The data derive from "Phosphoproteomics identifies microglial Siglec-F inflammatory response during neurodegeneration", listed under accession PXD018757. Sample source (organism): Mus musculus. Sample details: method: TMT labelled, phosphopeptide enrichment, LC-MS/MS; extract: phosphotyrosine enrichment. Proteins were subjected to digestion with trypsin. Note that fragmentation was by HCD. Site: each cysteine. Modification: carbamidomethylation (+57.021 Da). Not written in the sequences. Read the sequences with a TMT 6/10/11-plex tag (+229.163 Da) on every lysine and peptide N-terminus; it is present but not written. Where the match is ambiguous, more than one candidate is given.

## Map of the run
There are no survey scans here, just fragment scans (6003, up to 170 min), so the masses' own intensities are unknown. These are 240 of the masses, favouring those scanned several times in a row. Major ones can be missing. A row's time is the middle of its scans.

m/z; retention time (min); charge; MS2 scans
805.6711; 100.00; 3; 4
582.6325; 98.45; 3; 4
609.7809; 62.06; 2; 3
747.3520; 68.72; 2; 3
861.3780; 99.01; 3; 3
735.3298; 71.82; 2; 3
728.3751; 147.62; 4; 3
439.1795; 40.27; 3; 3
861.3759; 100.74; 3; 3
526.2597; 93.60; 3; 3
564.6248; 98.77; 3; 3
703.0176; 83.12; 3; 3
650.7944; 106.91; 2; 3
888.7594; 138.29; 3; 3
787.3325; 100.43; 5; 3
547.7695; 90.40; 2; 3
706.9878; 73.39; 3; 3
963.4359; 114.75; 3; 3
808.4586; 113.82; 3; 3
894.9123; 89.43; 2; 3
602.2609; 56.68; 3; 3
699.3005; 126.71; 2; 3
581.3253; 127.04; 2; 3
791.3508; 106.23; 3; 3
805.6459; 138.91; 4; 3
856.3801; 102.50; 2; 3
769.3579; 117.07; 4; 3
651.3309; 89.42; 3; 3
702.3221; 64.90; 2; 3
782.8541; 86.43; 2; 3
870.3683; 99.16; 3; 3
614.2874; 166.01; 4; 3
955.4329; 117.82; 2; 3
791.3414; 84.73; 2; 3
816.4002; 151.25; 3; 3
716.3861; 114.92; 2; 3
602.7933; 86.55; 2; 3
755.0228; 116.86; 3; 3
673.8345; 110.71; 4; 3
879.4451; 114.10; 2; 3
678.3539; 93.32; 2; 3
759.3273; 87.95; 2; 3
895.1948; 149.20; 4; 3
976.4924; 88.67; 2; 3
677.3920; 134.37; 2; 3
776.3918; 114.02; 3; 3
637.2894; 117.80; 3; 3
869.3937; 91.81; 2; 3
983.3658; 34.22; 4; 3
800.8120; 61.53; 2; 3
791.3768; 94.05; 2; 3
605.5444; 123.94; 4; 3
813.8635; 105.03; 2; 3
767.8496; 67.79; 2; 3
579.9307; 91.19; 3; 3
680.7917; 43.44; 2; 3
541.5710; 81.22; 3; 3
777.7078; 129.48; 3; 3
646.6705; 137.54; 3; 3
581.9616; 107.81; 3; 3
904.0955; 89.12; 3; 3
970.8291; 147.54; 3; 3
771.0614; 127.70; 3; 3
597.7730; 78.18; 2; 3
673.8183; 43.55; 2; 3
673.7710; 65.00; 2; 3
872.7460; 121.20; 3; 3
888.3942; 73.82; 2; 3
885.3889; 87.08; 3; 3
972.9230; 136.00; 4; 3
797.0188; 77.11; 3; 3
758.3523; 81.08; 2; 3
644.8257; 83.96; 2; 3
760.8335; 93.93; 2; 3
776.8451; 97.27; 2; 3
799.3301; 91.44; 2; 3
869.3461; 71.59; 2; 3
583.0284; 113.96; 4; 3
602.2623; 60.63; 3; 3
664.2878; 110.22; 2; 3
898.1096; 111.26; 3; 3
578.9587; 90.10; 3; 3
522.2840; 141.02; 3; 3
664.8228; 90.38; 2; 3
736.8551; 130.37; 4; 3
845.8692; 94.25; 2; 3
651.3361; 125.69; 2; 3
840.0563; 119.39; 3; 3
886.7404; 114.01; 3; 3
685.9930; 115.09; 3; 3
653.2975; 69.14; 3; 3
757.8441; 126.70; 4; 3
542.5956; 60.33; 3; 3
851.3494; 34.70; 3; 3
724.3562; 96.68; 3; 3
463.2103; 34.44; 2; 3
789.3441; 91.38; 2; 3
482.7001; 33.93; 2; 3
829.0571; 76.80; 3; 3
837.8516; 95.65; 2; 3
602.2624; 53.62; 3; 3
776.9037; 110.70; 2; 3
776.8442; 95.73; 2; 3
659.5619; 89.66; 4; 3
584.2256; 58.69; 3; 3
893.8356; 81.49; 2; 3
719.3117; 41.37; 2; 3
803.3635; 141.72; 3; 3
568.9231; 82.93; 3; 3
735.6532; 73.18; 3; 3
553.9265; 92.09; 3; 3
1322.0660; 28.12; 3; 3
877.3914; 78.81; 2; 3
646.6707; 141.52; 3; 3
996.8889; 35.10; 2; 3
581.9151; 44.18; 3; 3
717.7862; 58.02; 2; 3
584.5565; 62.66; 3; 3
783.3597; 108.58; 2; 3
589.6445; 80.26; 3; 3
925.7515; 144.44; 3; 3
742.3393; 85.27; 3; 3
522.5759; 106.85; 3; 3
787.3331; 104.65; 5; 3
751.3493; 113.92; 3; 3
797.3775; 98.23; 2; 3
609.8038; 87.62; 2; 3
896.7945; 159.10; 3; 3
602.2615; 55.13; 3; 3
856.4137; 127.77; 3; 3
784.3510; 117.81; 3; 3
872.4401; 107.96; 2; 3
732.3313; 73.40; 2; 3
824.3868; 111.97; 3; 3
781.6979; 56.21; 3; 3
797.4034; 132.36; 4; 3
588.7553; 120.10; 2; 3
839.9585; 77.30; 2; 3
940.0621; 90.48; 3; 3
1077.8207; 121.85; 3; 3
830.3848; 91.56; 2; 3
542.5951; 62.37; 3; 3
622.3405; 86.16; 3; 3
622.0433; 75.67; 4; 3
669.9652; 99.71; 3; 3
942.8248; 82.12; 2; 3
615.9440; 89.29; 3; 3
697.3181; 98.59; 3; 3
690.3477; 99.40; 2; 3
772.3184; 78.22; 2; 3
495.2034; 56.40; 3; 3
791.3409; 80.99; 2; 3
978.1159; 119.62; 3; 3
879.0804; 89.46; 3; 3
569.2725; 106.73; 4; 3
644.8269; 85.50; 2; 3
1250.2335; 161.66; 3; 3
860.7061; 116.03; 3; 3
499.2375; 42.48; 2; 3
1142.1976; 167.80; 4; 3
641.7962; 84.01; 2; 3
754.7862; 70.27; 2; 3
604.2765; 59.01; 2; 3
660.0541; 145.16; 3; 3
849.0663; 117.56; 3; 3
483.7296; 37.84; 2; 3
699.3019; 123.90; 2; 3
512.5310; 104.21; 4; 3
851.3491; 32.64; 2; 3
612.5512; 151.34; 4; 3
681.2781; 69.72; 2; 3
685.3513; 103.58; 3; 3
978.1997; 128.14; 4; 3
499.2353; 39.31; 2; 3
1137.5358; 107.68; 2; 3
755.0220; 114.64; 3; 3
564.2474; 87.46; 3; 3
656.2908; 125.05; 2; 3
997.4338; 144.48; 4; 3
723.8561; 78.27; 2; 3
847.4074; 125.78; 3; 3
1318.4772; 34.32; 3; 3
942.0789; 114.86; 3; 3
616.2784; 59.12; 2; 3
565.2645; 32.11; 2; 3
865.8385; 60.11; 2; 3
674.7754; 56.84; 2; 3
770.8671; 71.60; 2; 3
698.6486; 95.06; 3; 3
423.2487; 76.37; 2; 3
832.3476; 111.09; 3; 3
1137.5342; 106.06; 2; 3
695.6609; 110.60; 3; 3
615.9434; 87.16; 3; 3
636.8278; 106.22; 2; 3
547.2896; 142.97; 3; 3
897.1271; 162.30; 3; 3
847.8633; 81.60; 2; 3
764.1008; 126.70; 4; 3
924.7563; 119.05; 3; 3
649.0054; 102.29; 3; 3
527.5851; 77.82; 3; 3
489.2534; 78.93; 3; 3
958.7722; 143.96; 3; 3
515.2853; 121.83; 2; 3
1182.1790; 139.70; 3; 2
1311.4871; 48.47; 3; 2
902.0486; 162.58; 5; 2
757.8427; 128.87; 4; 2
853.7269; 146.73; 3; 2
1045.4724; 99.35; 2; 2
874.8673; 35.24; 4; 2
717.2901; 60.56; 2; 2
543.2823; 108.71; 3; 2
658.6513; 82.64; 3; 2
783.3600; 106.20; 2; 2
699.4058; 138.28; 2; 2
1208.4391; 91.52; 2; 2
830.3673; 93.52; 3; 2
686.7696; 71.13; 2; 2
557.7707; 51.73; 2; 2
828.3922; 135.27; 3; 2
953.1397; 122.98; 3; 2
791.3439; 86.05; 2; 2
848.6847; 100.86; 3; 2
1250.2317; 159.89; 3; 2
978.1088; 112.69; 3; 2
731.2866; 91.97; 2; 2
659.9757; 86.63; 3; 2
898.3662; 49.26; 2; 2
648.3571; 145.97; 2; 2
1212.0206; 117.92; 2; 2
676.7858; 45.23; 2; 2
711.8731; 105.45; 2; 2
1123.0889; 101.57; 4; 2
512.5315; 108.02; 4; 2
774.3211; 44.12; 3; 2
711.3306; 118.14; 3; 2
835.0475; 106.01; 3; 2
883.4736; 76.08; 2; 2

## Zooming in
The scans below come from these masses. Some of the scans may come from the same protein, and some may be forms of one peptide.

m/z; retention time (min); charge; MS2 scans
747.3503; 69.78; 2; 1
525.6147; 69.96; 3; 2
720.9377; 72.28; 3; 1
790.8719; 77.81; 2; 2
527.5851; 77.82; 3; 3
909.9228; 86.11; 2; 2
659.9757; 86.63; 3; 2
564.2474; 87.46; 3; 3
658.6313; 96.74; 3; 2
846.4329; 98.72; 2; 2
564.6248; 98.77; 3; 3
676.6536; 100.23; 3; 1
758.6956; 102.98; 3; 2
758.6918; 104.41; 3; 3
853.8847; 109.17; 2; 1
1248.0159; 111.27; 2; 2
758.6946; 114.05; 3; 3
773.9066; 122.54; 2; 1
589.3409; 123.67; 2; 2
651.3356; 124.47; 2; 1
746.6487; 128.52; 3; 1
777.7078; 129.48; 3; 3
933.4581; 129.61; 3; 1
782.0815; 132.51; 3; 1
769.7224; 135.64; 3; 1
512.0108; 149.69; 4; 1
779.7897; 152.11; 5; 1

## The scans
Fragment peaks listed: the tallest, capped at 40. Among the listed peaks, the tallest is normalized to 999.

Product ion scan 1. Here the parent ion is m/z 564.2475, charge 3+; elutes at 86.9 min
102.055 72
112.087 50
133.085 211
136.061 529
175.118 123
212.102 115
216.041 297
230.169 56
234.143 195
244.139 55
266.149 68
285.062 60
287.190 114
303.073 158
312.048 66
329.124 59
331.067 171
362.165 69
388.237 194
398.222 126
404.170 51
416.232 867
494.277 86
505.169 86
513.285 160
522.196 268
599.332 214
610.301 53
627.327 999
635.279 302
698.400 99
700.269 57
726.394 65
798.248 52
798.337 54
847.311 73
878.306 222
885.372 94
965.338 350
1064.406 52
Match: GEPRGS[Phospho]TGLANS[Phospho]R - 80%; else GEPRGST[Phospho]GLANS[Phospho]R - 10%
From: Next to BRCA1 gene 1 protein (Nbr1, P97432)
Peak annotations for the leading candidate:
175.12: y(1)
965.34: y(8)
287.19: b(1)
416.23: b(2)
513.29: b(3)
244.14: y(2)-H3PO4
398.22: b(2)-H2O
388.24: a(2)
102.06: imm(E)
112.09: imm(R-NH3)
230.17: whole tag

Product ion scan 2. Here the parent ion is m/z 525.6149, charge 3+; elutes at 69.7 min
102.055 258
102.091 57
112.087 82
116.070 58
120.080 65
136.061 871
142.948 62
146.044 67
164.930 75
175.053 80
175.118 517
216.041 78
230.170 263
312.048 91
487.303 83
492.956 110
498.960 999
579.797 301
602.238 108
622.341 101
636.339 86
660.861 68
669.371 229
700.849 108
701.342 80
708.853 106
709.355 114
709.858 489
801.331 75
Match: Y[Phospho]EAQKLER - 99%
From: Cytosolic acyl coenzyme A thioester hydrolase (Acot7, Q91V12)
Peak annotations:
175.12: y(1)
487.30: y(6)++
602.24: b(2)
801.33: b(4)
579.80: b(5)++
636.34: b(6)++
492.96: precursor-H3PO4+++
102.06: imm(E)
112.09: imm(R-NH3)
216.04: imm(Y(ph))
230.17: whole tag

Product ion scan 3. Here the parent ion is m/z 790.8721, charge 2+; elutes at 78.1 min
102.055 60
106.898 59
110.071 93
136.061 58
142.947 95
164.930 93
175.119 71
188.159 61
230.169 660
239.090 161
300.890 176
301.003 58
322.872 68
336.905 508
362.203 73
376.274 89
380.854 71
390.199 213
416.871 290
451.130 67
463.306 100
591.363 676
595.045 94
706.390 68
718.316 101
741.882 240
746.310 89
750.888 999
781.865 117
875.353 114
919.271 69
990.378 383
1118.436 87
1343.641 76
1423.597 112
Match: CY[Phospho]LEDGASK - 99%
From: Neuronal growth regulator 1 (Negr1, Q80Z24)
Peak annotations:
376.27: y(1)
463.31: y(2)
591.36: y(4)
706.39: y(5)
390.20: b(1)
746.31: b(3)
875.35: b(4)
990.38: b(5)
1118.44: b(7)
362.20: a(1)
718.32: a(3)
741.88: precursor-H3PO4++
781.87: precursor-H2O++
102.06: imm(E)
230.17: whole tag

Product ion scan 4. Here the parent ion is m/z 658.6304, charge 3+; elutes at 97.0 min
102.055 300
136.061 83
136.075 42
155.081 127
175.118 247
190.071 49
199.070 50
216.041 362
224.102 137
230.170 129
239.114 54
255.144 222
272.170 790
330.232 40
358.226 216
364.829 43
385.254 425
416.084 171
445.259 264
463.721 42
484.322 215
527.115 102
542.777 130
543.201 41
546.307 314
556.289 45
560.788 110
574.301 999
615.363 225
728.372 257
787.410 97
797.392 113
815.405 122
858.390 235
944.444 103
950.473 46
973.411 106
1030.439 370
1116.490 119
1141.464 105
Match: QSEPGSEGDY[Phospho]MVLPR - 99%
From: Adhesion G protein-coupled receptor B2 (Adgrb2, Q8CGM1)
Peak annotations:
175.12: y(1)
272.17: y(2)
385.25: y(3)
484.32: y(4)
615.36: y(5)
858.39: y(6)
973.41: y(7)
1030.44: y(8)
358.23: b(1)
445.26: b(2)
574.30: b(3)
728.37: b(5)
815.41: b(6)
944.44: b(7)
1116.49: b(9)
255.14: y(2)-NH3
1141.46: y(9)-H2O
556.29: b(3)-H2O
797.39: b(6)-H2O
330.23: a(1)
546.31: a(3)
787.41: a(6)
155.08: int(PG)
416.08: int(GDY[Phospho])
543.20: int(PGSEGD)
102.06: imm(E)
136.08: imm(Y)
216.04: imm(Y(ph))
230.17: whole tag

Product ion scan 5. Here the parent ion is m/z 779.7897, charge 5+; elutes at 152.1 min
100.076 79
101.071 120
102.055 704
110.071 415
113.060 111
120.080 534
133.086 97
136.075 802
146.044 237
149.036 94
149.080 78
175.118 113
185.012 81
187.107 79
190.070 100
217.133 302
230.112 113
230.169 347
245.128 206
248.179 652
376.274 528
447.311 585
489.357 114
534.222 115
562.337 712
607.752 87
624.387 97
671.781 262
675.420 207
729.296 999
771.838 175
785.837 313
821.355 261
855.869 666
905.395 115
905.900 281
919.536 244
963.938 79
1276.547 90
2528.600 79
Match: VENHY[Phospho]DFQDIASVVALTQTYATAEPFIDAK - 90%
From: Synapsin-2 (Syn2, Q64332)
Peak annotations:
376.27: y(1)
447.31: y(2)
562.34: y(3)
675.42: y(4)
919.54: y(6)
534.22: b(6)++
607.75: b(7)++
671.78: b(8)++
729.30: b(9)++
785.84: b(10)++
821.36: b(11)++
963.94: b(14)++
855.87: b(12)-H2O++
905.40: b(13)-H2O++
905.90: b(13)-NH3++
187.11: int(SV)
217.13: int(PF-CO)
230.11: int(TQ)
245.13: int(PF)
101.07: imm(Q)
102.06: imm(E)
110.07: imm(H)
120.08: imm(F)
136.08: imm(Y)
230.17: whole tag

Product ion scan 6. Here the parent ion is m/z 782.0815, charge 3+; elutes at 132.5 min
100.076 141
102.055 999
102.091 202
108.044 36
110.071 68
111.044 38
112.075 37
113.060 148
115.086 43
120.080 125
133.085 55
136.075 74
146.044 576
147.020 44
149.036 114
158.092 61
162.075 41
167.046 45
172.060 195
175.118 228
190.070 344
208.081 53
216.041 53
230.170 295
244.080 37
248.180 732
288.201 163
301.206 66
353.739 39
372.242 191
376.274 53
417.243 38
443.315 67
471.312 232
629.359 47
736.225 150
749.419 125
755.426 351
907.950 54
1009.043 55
Match: AAARRITYHGGNTNTGDALR - 75%
From: Collagen, type XXII, alpha 1 (Col22a1, E9Q7P1), if the peptide is right
Peak annotations:
175.12: y(1)
288.20: y(2)
301.21: b(1)
372.24: b(2)
749.42: b(12)++
158.09: y(1)-NH3
110.07: imm(H)
136.08: imm(Y)
230.17: whole tag

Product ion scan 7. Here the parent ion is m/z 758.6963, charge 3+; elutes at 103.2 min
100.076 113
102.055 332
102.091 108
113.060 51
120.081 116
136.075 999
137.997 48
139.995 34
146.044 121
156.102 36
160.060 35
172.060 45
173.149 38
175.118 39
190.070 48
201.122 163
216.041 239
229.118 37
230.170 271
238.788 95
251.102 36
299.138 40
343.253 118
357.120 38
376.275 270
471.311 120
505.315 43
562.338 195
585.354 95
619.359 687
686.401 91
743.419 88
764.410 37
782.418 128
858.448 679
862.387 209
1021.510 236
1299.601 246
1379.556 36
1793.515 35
Match: IQNTGDYYDLY[Phospho]GGEK - 50%; else IQNTGDYY[Phospho]DLYGGEK - 45%
From: Tyrosine-protein phosphatase non-receptor type 11 (Ptpn11, P35235)
Peak annotations for the leading candidate:
376.28: y(1)
505.32: y(2)
562.34: y(3)
619.36: y(4)
862.39: y(5)
343.25: b(1)
471.31: b(2)
585.35: b(3)
686.40: b(4)
743.42: b(5)
858.45: b(6)
1021.51: b(7)
1299.60: b(9)
201.12: int(DL-CO)
229.12: int(DL)
357.12: int(LY[Phospho])
102.06: imm(E)
136.08: imm(Y)
216.04: imm(Y(ph))
230.17: whole tag

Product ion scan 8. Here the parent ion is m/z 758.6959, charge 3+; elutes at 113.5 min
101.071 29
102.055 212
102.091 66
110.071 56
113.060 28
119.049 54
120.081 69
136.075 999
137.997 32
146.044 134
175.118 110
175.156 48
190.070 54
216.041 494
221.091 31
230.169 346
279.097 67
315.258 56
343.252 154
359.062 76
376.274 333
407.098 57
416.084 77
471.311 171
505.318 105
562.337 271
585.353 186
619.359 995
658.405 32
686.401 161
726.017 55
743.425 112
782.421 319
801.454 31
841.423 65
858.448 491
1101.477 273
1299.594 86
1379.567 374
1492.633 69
Match: IQNTGDY[Phospho]YDLYGGEK - 95%; else IQNTGDYY[Phospho]DLYGGEK - 5%
From: Tyrosine-protein phosphatase non-receptor type 11 (Ptpn11, P35235)
Peak annotations for the leading candidate:
376.27: y(1)
505.32: y(2)
562.34: y(3)
619.36: y(4)
782.42: y(5)
343.25: b(1)
471.31: b(2)
585.35: b(3)
686.40: b(4)
743.43: b(5)
858.45: b(6)
1101.48: b(7)
1379.57: b(9)
841.42: b(6)-NH3
315.26: a(1)
658.41: a(4)
221.09: int(YG)
279.10: int(YD)
359.06: int(DY[Phospho])
407.10: int(Y[Phospho]Y)
416.08: int(GDY[Phospho])
101.07: imm(Q)
102.06: imm(E)
136.08: imm(Y)
216.04: imm(Y(ph))
230.17: whole tag

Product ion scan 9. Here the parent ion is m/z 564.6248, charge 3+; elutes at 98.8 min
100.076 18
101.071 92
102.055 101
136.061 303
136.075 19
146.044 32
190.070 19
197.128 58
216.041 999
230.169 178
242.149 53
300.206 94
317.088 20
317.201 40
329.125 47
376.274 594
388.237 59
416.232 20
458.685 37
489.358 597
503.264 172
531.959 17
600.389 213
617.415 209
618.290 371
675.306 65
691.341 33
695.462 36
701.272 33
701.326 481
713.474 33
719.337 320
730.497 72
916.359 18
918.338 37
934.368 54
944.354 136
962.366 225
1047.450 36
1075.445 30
Match: SADDTY[Phospho]LQLK - 99%
From: Pleckstrin homology domain-containing family A member 7 (Plekha7, Q3UIL6)
Peak annotations:
376.27: y(1)
489.36: y(2)
617.42: y(3)
730.50: y(4)
317.20: b(1)
388.24: b(2)
503.26: b(3)
618.29: b(4)
719.34: b(5)
962.37: b(6)
1075.45: b(7)
600.39: y(3)-NH3
713.47: y(4)-NH3
701.33: b(5)-H2O
944.35: b(6)-H2O
691.34: a(5)
934.37: a(6)
1047.45: a(7)
242.15: int(LQ)
101.07: imm(Q)
136.08: imm(Y)
216.04: imm(Y(ph))
230.17: whole tag

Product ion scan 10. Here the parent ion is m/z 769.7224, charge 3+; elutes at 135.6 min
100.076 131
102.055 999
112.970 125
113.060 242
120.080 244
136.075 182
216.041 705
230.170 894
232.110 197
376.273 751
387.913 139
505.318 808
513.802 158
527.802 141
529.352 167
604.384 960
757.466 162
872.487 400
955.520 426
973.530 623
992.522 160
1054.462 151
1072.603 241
Match: VSLLDDTVY[Phospho]ECVVEK - 99%
From: Protein 4.1 (Epb41, P48193)
Peak annotations:
376.27: y(1)
505.32: y(2)
604.38: y(3)
992.52: y(6)
529.35: b(3)
757.47: b(5)
872.49: b(6)
973.53: b(7)
1072.60: b(8)
955.52: b(7)-H2O
102.06: imm(E)
136.08: imm(Y)
216.04: imm(Y(ph))
230.17: whole tag

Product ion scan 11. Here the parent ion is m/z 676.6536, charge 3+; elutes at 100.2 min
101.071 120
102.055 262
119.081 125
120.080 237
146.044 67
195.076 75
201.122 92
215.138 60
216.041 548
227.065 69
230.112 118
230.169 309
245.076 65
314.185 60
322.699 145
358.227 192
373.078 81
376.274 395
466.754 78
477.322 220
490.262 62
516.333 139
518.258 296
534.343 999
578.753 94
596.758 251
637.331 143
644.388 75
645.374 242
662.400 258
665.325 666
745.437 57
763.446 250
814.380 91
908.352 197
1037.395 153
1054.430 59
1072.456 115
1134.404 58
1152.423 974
Match: QCFY[Phospho]EDITQGTK - 99%
From: Transmembrane emp24 domain-containing protein 7 (Tmed7, D3YZZ5)
Peak annotations:
376.27: y(1)
477.32: y(2)
534.34: y(3)
662.40: y(4)
763.45: y(5)
358.23: b(1)
518.26: b(2)
665.33: b(3)
908.35: b(4)
1037.40: b(5)
1152.42: b(6)
516.33: y(3)-H2O
644.39: y(4)-H2O
645.37: y(4)-NH3
322.70: y(4)-H2O++
745.44: y(5)-H2O
1134.40: b(6)-H2O
490.26: a(2)
637.33: a(3)
215.14: int(IT)
227.07: int(ED-H2O)
230.11: int(TQ)
245.08: int(ED)
373.08: int(Y[Phospho]E)
101.07: imm(Q)
102.06: imm(E)
120.08: imm(F)
216.04: imm(Y(ph))
230.17: whole tag

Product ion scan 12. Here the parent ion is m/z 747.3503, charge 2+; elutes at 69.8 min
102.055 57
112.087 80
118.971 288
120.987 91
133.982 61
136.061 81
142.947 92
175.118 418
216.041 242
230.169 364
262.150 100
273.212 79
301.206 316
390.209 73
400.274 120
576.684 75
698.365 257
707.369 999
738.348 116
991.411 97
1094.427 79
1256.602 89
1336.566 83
Match: AVCSTY[Phospho]LQSR - 90%
From: Homeodomain-interacting protein kinase 1 (Hipk1, O88904) (or a close relative)
Peak annotations:
175.12: y(1)
262.15: y(2)
390.21: y(3)
1094.43: y(8)
301.21: b(1)
400.27: b(2)
991.41: b(6)
273.21: a(1)
698.37: precursor-H3PO4++
738.35: precursor-H2O++
112.09: imm(R-NH3)
216.04: imm(Y(ph))
230.17: whole tag

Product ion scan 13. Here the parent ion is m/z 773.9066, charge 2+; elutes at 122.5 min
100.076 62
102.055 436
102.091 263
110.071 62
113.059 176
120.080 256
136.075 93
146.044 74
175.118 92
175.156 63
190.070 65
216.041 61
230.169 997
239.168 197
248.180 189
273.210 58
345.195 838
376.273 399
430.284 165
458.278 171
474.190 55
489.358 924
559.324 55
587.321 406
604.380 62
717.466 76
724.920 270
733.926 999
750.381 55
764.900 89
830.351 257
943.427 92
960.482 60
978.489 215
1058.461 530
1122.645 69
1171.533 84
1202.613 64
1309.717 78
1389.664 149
Match: DLEY[Phospho]LDLK - 99%
From: Pleckstrin homology domain-containing family A member 7 (Plekha7, Q3UIL6)
Peak annotations:
376.27: y(1)
489.36: y(2)
604.38: y(3)
717.47: y(4)
960.48: y(5)
1202.61: y(7)
345.20: b(1)
458.28: b(2)
587.32: b(3)
830.35: b(4)
943.43: b(5)
1058.46: b(6)
1171.53: b(7)
430.28: a(2)
559.32: a(3)
724.92: precursor-H3PO4++
764.90: precursor-H2O++
102.06: imm(E)
136.08: imm(Y)
216.04: imm(Y(ph))
230.17: whole tag

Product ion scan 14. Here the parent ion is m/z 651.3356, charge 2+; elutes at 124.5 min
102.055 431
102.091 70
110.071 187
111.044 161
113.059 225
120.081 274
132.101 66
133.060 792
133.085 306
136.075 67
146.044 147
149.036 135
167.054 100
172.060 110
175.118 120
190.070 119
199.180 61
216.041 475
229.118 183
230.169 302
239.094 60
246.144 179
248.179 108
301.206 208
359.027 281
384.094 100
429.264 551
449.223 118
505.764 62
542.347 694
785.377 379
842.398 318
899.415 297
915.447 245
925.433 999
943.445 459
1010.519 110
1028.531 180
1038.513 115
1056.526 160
Match: AQLY[Phospho]GTLLN - 99%
From: Brain-enriched guanylate kinase-associated protein (Begain, Q68EF6)
Peak annotations:
133.06: y(1)
246.14: y(2)
301.21: b(1)
429.26: b(2)
542.35: b(3)
785.38: b(4)
842.40: b(5)
943.45: b(6)
1056.53: b(7)
229.12: y(2)-NH3
925.43: b(6)-H2O
1038.51: b(7)-H2O
915.45: a(6)
1028.53: a(7)
136.08: imm(Y)
216.04: imm(Y(ph))
230.17: whole tag

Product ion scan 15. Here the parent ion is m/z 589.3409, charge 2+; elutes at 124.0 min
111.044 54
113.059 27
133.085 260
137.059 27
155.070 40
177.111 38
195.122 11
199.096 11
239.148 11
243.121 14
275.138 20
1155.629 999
Match: M[Oxidation]GRLRGSR - 60%
From: Gene model 266, (NCBI) (Gm266, A6H634), if the peptide is right
Peak annotations: -

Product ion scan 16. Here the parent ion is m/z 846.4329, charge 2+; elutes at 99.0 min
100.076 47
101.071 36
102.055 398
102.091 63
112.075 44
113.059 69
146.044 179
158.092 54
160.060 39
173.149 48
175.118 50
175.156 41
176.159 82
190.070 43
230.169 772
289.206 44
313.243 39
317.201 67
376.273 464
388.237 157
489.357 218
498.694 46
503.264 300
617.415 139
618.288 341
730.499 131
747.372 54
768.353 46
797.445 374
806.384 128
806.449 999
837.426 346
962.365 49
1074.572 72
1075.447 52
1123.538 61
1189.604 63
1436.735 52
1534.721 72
Same neutral mass as scan 9, in a different charge state and at about the same time. The peaks in common include that scan's b(3), b(4), b(6), b(7), y(1), y(2), y(3) and y(4).
Match: SADDTY[Phospho]LQLK - 98%
From: Pleckstrin homology domain-containing family A member 7 (Plekha7, Q3UIL6)
Peak annotations:
376.27: y(1)
489.36: y(2)
617.42: y(3)
730.50: y(4)
1074.57: y(6)
1189.60: y(7)
317.20: b(1)
388.24: b(2)
503.26: b(3)
618.29: b(4)
962.37: b(6)
1075.45: b(7)
289.21: a(1)
797.45: precursor-H3PO4++
837.43: precursor-H2O++
101.07: imm(Q)
230.17: whole tag

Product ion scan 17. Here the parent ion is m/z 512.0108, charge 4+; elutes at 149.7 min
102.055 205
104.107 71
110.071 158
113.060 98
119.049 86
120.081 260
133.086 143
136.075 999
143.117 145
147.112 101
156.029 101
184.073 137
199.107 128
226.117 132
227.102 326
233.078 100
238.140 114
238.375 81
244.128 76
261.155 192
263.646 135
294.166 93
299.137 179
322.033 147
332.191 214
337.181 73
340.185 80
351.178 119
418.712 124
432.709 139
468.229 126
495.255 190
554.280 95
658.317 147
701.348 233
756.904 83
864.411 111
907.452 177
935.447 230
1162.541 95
Match: ISIPFRS[Phospho]AYSAS[Phospho]K - 20%; else ISIPFRS[Phospho]AY[Phospho]SASK - 15%; else ISIPFRSAY[Phospho]SAS[Phospho]K - 10%; else IS[Phospho]IPFRSAY[Phospho]SASK - 10%
From: Dehydrogenase/reductase SDR family member 7B (Dhrs7b, Q99J47), if the peptide is right
Peak annotations for the leading candidate:
701.35: y(4)
351.18: y(4)++
864.41: y(5)
432.71: y(5)++
935.45: y(6)
468.23: y(6)++
120.08: imm(F)
136.08: imm(Y)

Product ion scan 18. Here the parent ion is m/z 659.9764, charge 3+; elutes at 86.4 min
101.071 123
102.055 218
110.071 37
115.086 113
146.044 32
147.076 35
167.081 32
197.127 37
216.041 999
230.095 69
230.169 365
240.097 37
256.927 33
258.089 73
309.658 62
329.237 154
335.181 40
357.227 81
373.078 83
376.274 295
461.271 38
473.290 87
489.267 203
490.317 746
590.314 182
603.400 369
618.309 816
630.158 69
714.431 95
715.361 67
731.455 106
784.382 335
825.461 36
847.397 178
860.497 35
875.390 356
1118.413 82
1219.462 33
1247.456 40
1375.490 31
Match: VCEPCY[Phospho]EQLNK - 99%
From: Hepatocyte growth factor-regulated tyrosine kinase substrate (Hgs, Q99LI8)
Peak annotations:
376.27: y(1)
490.32: y(2)
603.40: y(3)
731.46: y(4)
860.50: y(5)
329.24: b(1)
489.27: b(2)
618.31: b(3)
715.36: b(4)
875.39: b(5)
1118.41: b(6)
1247.46: b(7)
473.29: y(2)-NH3
714.43: y(4)-NH3
461.27: a(2)
590.31: a(3)
847.40: a(5)
1219.46: a(7)
230.10: int(PC-CO)
258.09: int(PC)
373.08: int(Y[Phospho]E)
630.16: int(EPCY[Phospho])
101.07: imm(Q)
102.06: imm(E)
216.04: imm(Y(ph))
230.17: whole tag

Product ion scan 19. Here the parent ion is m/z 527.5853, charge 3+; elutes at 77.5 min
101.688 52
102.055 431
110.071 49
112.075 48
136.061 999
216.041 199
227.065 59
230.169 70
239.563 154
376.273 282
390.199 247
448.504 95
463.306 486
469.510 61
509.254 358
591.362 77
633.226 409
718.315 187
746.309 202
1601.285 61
Same neutral mass as scan 3, at another charge. Recurring here: scan 3's b(1), b(3), y(1), y(2) and y(4).
Match: CY[Phospho]LEDGASK - 99%
From: Neuronal growth regulator 1 (Negr1, Q80Z24)
Peak annotations:
376.27: y(1)
463.31: y(2)
591.36: y(4)
390.20: b(1)
633.23: b(2)
746.31: b(3)
718.32: a(3)
102.06: imm(E)
216.04: imm(Y(ph))
230.17: whole tag

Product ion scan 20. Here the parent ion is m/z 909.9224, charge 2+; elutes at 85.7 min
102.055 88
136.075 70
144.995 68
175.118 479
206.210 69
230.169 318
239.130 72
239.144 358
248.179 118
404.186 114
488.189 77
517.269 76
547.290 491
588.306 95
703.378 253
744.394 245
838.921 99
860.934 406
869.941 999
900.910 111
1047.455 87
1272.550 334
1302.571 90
Match: TTDGVY[Phospho]EGVAIGGDR - 99%
From: ATP-citrate synthase (Acly, Q91V92)
Peak annotations:
175.12: y(1)
404.19: y(4)
517.27: y(5)
588.31: y(6)
744.39: y(8)
1272.55: y(12)
547.29: b(3)
703.38: b(5)
1302.57: b(10)
860.93: precursor-H3PO4++
900.91: precursor-H2O++
102.06: imm(E)
136.08: imm(Y)
230.17: whole tag

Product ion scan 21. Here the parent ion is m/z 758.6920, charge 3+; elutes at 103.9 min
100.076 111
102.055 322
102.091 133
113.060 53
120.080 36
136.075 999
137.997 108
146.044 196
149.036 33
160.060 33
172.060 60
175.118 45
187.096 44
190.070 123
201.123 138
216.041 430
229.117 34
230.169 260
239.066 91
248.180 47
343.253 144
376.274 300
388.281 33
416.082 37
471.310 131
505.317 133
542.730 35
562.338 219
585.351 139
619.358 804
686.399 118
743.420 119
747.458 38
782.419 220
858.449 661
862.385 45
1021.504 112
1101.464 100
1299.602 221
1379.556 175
The same precursor as scan 8, but 10 min earlier. A modification may sit on another residue here, which would move the fragments between the two sites. The peaks in common include that scan's b(3), b(4), b(5), b(6), y(1), y(2), y(3) and y(4).
Match: IQNTGDYYDLY[Phospho]GGEK - 50%; else IQNTGDYY[Phospho]DLYGGEK - 35%; else IQNTGDY[Phospho]YDLYGGEK - 10%
From: Tyrosine-protein phosphatase non-receptor type 11 (Ptpn11, P35235)
Peak annotations for the leading candidate:
376.27: y(1)
505.32: y(2)
562.34: y(3)
619.36: y(4)
862.39: y(5)
343.25: b(1)
471.31: b(2)
585.35: b(3)
686.40: b(4)
743.42: b(5)
858.45: b(6)
1021.50: b(7)
1299.60: b(9)
201.12: int(DL-CO)
229.12: int(DL)
102.06: imm(E)
136.08: imm(Y)
216.04: imm(Y(ph))
230.17: whole tag

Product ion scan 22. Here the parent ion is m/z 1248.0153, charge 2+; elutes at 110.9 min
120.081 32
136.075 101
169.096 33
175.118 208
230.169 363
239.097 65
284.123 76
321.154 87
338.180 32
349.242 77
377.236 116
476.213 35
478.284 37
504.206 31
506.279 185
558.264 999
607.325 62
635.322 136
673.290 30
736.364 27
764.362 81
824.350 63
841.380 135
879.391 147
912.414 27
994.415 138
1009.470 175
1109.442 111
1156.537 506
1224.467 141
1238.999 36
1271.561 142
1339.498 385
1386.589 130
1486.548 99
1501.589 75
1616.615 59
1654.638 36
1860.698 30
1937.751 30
Match: FEEEDDDDDFPAPADGYYR - 99%
From: Synaptic vesicle glycoprotein 2A (Sv2a, Q9JIS5)
Peak annotations:
175.12: y(1)
338.18: y(2)
558.26: y(4)
673.29: y(5)
841.38: y(7)
912.41: y(8)
1009.47: y(9)
1156.54: y(10)
1271.56: y(11)
1386.59: y(12)
1860.70: y(16)
377.24: b(1)
506.28: b(2)
635.32: b(3)
764.36: b(4)
879.39: b(5)
994.42: b(6)
1109.44: b(7)
1224.47: b(8)
1339.50: b(9)
1486.55: b(10)
1654.64: b(12)
1937.75: b(15)
321.15: y(2)-NH3
824.35: y(7)-NH3
349.24: a(1)
478.28: a(2)
607.33: a(3)
736.36: a(4)
1239.00: precursor-H2O++
169.10: int(PA)
284.12: int(PAD)
504.21: int(PADGY)
120.08: imm(F)
136.08: imm(Y)
230.17: whole tag

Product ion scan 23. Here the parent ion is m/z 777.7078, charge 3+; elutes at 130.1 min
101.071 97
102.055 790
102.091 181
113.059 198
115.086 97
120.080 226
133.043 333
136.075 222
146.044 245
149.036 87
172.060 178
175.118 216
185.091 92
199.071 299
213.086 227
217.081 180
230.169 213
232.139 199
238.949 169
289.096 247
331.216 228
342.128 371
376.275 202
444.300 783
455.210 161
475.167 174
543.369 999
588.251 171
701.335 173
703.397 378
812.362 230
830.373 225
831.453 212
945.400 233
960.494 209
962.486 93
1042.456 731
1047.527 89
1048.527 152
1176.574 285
Match: TIVCQESELPDELLY[Phospho]GR - 99%
From: LanC-like protein 2 (Lancl2, Q9JJK2)
Peak annotations:
175.12: y(1)
232.14: y(2)
475.17: y(3)
588.25: y(4)
701.34: y(5)
830.37: y(6)
945.40: y(7)
1042.46: y(8)
331.22: b(1)
444.30: b(2)
543.37: b(3)
703.40: b(4)
831.45: b(5)
960.49: b(6)
1047.53: b(7)
1176.57: b(8)
812.36: y(6)-H2O
185.09: int(PD-CO)
199.07: int(ES-H2O)
213.09: int(PD)
217.08: int(ES)
289.10: int(CQ)
342.13: int(PDE)
455.21: int(ELPD)
101.07: imm(Q)
102.06: imm(E)
133.04: imm(C(cam))
136.08: imm(Y)
230.17: whole tag

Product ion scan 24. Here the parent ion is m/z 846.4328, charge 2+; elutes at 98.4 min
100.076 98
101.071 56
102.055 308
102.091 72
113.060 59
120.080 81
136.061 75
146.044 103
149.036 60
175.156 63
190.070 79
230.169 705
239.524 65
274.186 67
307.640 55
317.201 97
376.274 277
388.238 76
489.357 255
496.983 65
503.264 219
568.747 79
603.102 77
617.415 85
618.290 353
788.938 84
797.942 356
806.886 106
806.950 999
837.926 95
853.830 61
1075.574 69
The same precursor as scan 16. The peaks in common include that scan's b(1), b(2), b(3), b(4), y(1), y(2) and y(3).
Match: SADDTY[Phospho]LQLK - 65%; else SADDT[Phospho]YLQLK - 35%
From: Pleckstrin homology domain-containing family A member 7 (Plekha7, Q3UIL6)
Peak annotations for the leading candidate:
376.27: y(1)
489.36: y(2)
617.42: y(3)
317.20: b(1)
388.24: b(2)
503.26: b(3)
618.29: b(4)
837.93: precursor-NH3++
101.07: imm(Q)
230.17: whole tag

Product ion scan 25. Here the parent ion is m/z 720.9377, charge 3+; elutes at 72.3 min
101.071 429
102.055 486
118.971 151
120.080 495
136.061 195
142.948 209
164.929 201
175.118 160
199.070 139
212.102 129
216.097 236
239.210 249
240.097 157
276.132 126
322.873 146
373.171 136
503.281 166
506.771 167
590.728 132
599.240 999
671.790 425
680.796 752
Match: no confident match

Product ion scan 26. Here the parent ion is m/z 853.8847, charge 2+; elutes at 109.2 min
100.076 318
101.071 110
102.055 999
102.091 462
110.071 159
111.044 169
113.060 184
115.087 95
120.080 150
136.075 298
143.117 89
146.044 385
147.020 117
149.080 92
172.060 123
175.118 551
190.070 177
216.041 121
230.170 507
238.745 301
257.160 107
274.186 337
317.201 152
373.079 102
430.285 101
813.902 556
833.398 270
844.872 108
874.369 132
Match: SLCQDVEY[Phospho]EVR - 99%
From: Serine/threonine-protein phosphatase 4 regulatory subunit 4 (Ppp4r4, Q8C0Y0)
Peak annotations:
175.12: y(1)
274.19: y(2)
874.37: y(6)
317.20: b(1)
430.29: b(2)
833.40: b(5)
257.16: y(2)-NH3
844.87: precursor-H2O++
101.07: imm(Q)
102.06: imm(E)
136.08: imm(Y)
216.04: imm(Y(ph))
230.17: whole tag

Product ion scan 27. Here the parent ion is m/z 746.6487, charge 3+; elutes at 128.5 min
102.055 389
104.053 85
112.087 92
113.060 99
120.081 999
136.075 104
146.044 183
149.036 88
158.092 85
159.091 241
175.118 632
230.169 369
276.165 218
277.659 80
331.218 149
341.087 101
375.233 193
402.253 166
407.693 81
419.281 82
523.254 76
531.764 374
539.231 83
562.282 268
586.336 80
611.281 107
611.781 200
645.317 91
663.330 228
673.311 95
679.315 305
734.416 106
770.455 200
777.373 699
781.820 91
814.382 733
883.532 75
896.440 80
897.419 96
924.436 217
Match: no reliable match

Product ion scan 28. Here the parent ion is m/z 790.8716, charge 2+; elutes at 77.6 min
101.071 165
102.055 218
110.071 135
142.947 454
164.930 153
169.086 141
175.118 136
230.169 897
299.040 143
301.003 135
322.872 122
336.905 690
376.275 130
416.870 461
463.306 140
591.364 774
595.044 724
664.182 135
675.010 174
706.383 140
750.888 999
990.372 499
The same precursor as scan 3. Recurring here: scan 3's b(5), y(1), y(2) and y(4).
Match: CY[Phospho]LEDGASK - 99%
From: Neuronal growth regulator 1 (Negr1, Q80Z24)
Peak annotations:
376.28: y(1)
463.31: y(2)
591.36: y(4)
990.37: b(5)
102.06: imm(E)
230.17: whole tag

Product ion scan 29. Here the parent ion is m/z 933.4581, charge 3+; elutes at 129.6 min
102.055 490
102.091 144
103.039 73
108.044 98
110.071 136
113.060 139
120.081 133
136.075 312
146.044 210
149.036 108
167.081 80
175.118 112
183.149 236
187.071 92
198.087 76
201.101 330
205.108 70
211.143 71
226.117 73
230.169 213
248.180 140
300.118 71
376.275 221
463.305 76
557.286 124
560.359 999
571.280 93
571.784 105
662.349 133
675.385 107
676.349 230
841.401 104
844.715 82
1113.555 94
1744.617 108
Match: Y[Phospho]REVNGLPIMESNYFDPSK via the M+1 peak - 85%
From: NADH dehydrogenase [ubiquinone] 1 beta subcomplex subunit 11, mitochondrial (Ndufb11, O09111)
Peak annotations:
376.28: y(1)
463.31: y(2)
560.36: y(3)
675.39: y(4)
571.28: b(7)++
676.35: b(9)++
300.12: int(DPS)
102.06: imm(E)
120.08: imm(F)
136.08: imm(Y)
230.17: whole tag
571.78: b(7)++ isotope

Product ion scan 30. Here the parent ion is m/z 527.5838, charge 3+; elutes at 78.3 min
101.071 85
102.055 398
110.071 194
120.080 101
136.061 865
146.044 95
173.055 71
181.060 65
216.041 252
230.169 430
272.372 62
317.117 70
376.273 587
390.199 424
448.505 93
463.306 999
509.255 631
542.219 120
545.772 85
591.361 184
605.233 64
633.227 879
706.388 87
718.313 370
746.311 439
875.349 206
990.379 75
The same neutral mass as scan 3, in a different charge state and at about the same time. The peaks in common include that scan's b(1), b(3), b(4), b(5), y(1), y(2), y(4) and y(5).
Match: CY[Phospho]LEDGASK - 99%
From: Neuronal growth regulator 1 (Negr1, Q80Z24)
Peak annotations:
376.27: y(1)
463.31: y(2)
591.36: y(4)
706.39: y(5)
390.20: b(1)
633.23: b(2)
746.31: b(3)
875.35: b(4)
990.38: b(5)
605.23: a(2)
718.31: a(3)
173.06: int(DG)
102.06: imm(E)
216.04: imm(Y(ph))
230.17: whole tag

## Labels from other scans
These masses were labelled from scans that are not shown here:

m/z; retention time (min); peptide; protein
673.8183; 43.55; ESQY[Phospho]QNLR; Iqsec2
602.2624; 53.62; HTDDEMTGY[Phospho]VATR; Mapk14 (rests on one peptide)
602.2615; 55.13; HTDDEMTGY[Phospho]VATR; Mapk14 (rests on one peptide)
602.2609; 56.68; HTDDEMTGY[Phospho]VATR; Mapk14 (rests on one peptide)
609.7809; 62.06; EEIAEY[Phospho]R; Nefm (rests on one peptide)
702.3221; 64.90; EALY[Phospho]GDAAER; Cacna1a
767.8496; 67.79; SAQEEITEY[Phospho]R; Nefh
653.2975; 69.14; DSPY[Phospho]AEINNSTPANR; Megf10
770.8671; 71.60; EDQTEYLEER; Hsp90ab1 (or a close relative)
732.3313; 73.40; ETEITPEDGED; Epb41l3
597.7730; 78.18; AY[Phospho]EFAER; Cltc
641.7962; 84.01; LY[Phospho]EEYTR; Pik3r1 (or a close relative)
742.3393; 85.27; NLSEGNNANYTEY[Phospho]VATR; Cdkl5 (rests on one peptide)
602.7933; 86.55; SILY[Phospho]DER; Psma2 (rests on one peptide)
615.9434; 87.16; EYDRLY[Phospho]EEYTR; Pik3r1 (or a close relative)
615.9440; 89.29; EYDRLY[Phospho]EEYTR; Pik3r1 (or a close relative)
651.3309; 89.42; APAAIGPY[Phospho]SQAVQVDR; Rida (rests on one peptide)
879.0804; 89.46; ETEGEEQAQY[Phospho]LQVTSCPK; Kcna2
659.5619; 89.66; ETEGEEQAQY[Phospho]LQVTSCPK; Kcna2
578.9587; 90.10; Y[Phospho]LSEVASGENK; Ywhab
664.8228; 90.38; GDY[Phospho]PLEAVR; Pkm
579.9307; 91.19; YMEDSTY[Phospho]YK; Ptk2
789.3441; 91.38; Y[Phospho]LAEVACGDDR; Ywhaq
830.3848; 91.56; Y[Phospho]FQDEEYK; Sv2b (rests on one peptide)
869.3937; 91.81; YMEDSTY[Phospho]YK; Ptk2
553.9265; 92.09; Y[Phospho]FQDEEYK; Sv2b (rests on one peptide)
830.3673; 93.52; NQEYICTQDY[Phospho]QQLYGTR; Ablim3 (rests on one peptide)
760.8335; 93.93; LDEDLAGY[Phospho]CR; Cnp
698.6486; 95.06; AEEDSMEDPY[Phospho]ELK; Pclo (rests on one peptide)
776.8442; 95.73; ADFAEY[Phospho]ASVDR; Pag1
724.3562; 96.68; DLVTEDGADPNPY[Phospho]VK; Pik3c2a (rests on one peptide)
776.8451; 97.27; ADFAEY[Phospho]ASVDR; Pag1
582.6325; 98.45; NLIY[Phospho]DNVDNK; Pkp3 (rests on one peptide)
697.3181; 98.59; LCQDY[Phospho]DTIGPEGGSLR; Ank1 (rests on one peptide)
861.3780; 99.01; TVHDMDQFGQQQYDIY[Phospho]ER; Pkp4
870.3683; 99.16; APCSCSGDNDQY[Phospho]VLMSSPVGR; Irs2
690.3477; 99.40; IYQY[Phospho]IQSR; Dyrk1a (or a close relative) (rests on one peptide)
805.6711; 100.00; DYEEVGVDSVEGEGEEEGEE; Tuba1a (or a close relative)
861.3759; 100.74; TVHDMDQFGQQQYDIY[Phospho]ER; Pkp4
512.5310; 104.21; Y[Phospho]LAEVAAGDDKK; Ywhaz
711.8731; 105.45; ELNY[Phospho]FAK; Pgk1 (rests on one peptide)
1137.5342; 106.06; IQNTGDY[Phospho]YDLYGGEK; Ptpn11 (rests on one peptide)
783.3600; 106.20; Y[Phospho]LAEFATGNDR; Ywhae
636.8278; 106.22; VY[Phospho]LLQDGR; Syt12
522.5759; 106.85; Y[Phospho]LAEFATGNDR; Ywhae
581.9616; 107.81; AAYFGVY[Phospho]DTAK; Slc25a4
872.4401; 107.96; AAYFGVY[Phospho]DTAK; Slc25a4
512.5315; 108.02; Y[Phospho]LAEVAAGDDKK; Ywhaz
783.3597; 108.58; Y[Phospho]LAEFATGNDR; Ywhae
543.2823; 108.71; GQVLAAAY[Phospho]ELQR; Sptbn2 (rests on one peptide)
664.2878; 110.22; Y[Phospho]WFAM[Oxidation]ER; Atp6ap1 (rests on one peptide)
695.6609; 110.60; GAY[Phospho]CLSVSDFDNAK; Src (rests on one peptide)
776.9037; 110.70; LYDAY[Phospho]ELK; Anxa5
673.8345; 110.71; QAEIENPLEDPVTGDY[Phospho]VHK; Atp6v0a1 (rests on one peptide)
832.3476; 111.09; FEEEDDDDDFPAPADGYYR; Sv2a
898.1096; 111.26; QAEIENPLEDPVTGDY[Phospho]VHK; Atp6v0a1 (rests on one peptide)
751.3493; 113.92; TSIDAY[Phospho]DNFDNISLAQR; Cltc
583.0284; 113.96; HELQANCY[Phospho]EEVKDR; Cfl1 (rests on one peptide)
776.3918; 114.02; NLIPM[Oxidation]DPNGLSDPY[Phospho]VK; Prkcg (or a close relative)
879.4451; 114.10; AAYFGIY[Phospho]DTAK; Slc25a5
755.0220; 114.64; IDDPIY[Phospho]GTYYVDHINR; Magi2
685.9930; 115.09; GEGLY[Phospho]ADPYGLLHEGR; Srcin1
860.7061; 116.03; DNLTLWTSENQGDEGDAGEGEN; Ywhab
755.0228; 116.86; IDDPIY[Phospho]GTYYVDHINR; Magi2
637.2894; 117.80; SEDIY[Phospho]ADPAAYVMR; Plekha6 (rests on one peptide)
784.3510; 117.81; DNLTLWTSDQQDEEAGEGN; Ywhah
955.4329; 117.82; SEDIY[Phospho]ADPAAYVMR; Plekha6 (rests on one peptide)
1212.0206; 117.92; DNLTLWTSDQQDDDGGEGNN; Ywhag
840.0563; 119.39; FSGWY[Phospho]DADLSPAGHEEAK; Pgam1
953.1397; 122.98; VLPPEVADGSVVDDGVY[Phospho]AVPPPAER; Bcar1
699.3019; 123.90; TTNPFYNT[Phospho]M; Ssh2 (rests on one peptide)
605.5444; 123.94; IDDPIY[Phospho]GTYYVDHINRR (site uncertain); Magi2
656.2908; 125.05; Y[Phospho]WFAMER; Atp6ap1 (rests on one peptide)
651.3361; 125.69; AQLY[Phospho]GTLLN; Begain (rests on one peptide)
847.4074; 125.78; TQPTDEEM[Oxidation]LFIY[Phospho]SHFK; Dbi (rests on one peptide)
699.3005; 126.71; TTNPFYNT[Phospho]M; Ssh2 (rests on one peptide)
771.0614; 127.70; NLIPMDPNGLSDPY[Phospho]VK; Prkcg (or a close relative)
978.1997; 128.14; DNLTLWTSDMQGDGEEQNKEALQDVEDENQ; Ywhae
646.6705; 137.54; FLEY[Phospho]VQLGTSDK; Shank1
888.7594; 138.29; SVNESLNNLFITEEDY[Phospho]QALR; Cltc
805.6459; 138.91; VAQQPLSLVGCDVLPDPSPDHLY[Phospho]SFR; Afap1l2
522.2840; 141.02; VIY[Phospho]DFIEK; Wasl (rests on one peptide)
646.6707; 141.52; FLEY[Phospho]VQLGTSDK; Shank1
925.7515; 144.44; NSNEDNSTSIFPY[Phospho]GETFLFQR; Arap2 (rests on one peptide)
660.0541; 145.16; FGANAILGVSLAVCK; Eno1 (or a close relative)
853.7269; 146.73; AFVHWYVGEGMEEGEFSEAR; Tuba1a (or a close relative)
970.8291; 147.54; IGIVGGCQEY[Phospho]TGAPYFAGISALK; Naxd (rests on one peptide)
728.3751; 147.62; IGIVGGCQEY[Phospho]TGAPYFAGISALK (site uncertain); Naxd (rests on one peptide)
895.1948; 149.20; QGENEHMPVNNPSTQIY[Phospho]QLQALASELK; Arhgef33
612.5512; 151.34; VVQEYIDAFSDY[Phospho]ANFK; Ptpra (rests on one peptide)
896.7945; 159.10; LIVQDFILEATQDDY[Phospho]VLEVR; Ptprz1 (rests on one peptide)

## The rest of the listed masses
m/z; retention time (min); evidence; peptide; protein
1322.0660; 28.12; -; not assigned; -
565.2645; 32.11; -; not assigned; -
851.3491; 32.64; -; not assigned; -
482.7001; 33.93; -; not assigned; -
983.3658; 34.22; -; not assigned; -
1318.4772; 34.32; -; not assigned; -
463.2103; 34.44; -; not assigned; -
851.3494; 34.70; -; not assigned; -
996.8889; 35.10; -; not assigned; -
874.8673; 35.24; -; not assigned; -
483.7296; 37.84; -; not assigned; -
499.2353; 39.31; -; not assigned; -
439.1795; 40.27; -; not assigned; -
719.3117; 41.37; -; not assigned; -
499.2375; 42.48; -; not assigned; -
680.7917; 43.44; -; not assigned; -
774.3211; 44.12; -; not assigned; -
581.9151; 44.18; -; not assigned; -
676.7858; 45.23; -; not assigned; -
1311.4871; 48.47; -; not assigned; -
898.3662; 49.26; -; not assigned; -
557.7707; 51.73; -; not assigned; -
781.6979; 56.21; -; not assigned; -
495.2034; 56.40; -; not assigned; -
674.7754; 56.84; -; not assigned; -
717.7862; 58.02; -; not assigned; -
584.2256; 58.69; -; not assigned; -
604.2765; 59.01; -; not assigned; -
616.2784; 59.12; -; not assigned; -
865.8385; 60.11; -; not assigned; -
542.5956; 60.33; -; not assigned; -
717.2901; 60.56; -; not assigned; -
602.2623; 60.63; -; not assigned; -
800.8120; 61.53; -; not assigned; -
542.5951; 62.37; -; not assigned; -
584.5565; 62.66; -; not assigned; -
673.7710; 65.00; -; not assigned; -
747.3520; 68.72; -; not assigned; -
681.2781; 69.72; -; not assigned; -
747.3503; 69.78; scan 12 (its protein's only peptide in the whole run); AVCSTY[Phospho]LQSR; Hipk1 (or a close relative) (rests on one peptide)
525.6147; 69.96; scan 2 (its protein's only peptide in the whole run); Y[Phospho]EAQKLER; Acot7 (rests on one peptide)
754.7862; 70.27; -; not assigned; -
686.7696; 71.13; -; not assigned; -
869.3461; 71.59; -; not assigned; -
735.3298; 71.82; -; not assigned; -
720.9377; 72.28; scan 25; not assigned; -
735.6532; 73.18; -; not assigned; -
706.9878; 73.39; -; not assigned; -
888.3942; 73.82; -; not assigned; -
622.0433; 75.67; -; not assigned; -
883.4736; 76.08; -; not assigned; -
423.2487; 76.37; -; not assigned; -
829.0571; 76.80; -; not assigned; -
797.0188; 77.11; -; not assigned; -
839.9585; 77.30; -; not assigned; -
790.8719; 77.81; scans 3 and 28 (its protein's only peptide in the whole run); CY[Phospho]LEDGASK; Negr1 (rests on one peptide)
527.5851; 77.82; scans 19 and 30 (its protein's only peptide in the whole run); CY[Phospho]LEDGASK; Negr1 (rests on one peptide)
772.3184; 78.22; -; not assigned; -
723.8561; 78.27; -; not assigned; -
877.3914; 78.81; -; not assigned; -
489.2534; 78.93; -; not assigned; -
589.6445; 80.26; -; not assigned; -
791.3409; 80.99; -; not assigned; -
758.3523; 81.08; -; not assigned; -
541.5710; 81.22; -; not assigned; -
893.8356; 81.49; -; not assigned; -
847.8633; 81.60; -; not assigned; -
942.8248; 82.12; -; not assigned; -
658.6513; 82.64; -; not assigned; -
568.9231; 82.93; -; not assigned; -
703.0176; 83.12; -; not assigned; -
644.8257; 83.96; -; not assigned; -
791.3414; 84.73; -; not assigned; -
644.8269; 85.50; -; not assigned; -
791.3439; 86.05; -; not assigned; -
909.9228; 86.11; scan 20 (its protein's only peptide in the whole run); TTDGVY[Phospho]EGVAIGGDR; Acly (rests on one peptide)
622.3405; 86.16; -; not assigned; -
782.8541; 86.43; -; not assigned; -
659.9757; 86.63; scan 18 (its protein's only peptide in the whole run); VCEPCY[Phospho]EQLNK; Hgs (rests on one peptide)
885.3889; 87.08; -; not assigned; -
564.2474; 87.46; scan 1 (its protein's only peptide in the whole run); GEPRGS[Phospho]TGLANS[Phospho]R (site uncertain); Nbr1 (rests on one peptide)
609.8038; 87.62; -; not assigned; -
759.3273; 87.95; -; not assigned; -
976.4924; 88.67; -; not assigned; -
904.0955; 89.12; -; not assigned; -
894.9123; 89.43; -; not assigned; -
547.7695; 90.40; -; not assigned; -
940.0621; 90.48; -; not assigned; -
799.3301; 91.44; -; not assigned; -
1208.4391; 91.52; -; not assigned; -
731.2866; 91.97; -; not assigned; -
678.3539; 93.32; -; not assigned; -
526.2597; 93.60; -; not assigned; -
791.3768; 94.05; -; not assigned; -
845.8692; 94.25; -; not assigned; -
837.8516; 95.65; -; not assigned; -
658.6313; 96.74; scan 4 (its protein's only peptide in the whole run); QSEPGSEGDY[Phospho]MVLPR; Adgrb2 (rests on one peptide)
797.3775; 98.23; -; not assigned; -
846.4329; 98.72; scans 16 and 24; SADDTY[Phospho]LQLK; Plekha7
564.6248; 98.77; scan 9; SADDTY[Phospho]LQLK; Plekha7
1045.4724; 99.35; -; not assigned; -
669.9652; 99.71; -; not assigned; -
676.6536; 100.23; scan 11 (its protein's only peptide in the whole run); QCFY[Phospho]EDITQGTK; Tmed7 (rests on one peptide)
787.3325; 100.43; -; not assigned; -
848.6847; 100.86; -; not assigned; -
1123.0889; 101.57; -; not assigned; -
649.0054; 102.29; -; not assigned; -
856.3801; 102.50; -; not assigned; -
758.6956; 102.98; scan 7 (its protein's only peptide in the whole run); IQNTGDYYDLY[Phospho]GGEK (site uncertain); Ptpn11 (rests on one peptide)
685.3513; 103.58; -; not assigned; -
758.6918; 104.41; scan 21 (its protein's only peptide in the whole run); IQNTGDYYDLY[Phospho]GGEK (site uncertain); Ptpn11 (rests on one peptide)
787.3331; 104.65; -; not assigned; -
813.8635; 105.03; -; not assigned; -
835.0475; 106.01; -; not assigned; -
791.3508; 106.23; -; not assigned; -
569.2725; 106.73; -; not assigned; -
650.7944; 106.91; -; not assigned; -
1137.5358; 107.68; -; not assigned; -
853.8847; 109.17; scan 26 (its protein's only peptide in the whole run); SLCQDVEY[Phospho]EVR; Ppp4r4 (rests on one peptide)
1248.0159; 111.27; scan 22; FEEEDDDDDFPAPADGYYR; Sv2a
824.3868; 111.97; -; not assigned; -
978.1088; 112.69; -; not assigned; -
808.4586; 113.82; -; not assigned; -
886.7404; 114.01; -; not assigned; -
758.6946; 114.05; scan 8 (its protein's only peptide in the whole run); IQNTGDY[Phospho]YDLYGGEK (site uncertain); Ptpn11 (rests on one peptide)
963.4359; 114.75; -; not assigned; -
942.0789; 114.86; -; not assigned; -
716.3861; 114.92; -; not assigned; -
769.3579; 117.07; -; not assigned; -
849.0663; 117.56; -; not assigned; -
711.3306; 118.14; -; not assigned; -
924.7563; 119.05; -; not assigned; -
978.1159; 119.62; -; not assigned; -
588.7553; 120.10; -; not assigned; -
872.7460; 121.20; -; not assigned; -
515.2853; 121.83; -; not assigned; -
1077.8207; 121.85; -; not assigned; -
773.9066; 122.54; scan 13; DLEY[Phospho]LDLK; Plekha7
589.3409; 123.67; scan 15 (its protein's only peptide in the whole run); M[Oxidation]GRLRGSR (uncertain); Gm266, if the peptide is right (rests on one peptide)
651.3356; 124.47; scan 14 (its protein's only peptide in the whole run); AQLY[Phospho]GTLLN; Begain (rests on one peptide)
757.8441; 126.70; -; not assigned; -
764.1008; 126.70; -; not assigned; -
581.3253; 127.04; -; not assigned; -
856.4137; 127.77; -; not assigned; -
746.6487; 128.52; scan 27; not assigned; -
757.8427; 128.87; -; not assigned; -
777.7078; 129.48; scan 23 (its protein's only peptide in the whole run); TIVCQESELPDELLY[Phospho]GR; Lancl2 (rests on one peptide)
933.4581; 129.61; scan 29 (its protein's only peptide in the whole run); Y[Phospho]REVNGLPIMESNYFDPSK via the M+1 peak; Ndufb11 (rests on one peptide)
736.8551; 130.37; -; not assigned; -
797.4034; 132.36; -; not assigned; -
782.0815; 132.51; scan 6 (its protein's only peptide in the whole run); AAARRITYHGGNTNTGDALR (uncertain); Col22a1, if the peptide is right (rests on one peptide)
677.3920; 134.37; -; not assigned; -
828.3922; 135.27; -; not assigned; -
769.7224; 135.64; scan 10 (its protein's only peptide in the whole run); VSLLDDTVY[Phospho]ECVVEK; Epb41 (rests on one peptide)
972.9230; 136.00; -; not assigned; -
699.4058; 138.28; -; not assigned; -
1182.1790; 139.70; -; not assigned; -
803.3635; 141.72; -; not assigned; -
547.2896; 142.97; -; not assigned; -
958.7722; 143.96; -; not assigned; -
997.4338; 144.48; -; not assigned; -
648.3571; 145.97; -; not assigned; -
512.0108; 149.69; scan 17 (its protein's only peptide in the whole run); ISIPFRS[Phospho]AYSAS[Phospho]K (only a guess); Dhrs7b, if the peptide is right (rests on one peptide)
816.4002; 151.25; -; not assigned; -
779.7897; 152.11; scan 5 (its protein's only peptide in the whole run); VENHY[Phospho]DFQDIASVVALTQTYATAEPFIDAK; Syn2 (rests on one peptide)
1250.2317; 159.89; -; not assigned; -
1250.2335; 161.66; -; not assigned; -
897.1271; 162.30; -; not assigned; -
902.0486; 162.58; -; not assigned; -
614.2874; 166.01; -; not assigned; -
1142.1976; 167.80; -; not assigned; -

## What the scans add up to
- Scans 9, 13, 16 and 24: 2 peptides of Pleckstrin homology domain-containing family A member 7 (Plekha7, Q3UIL6). These scans cover residues 648-657 and 659-666 of its 1118 residues.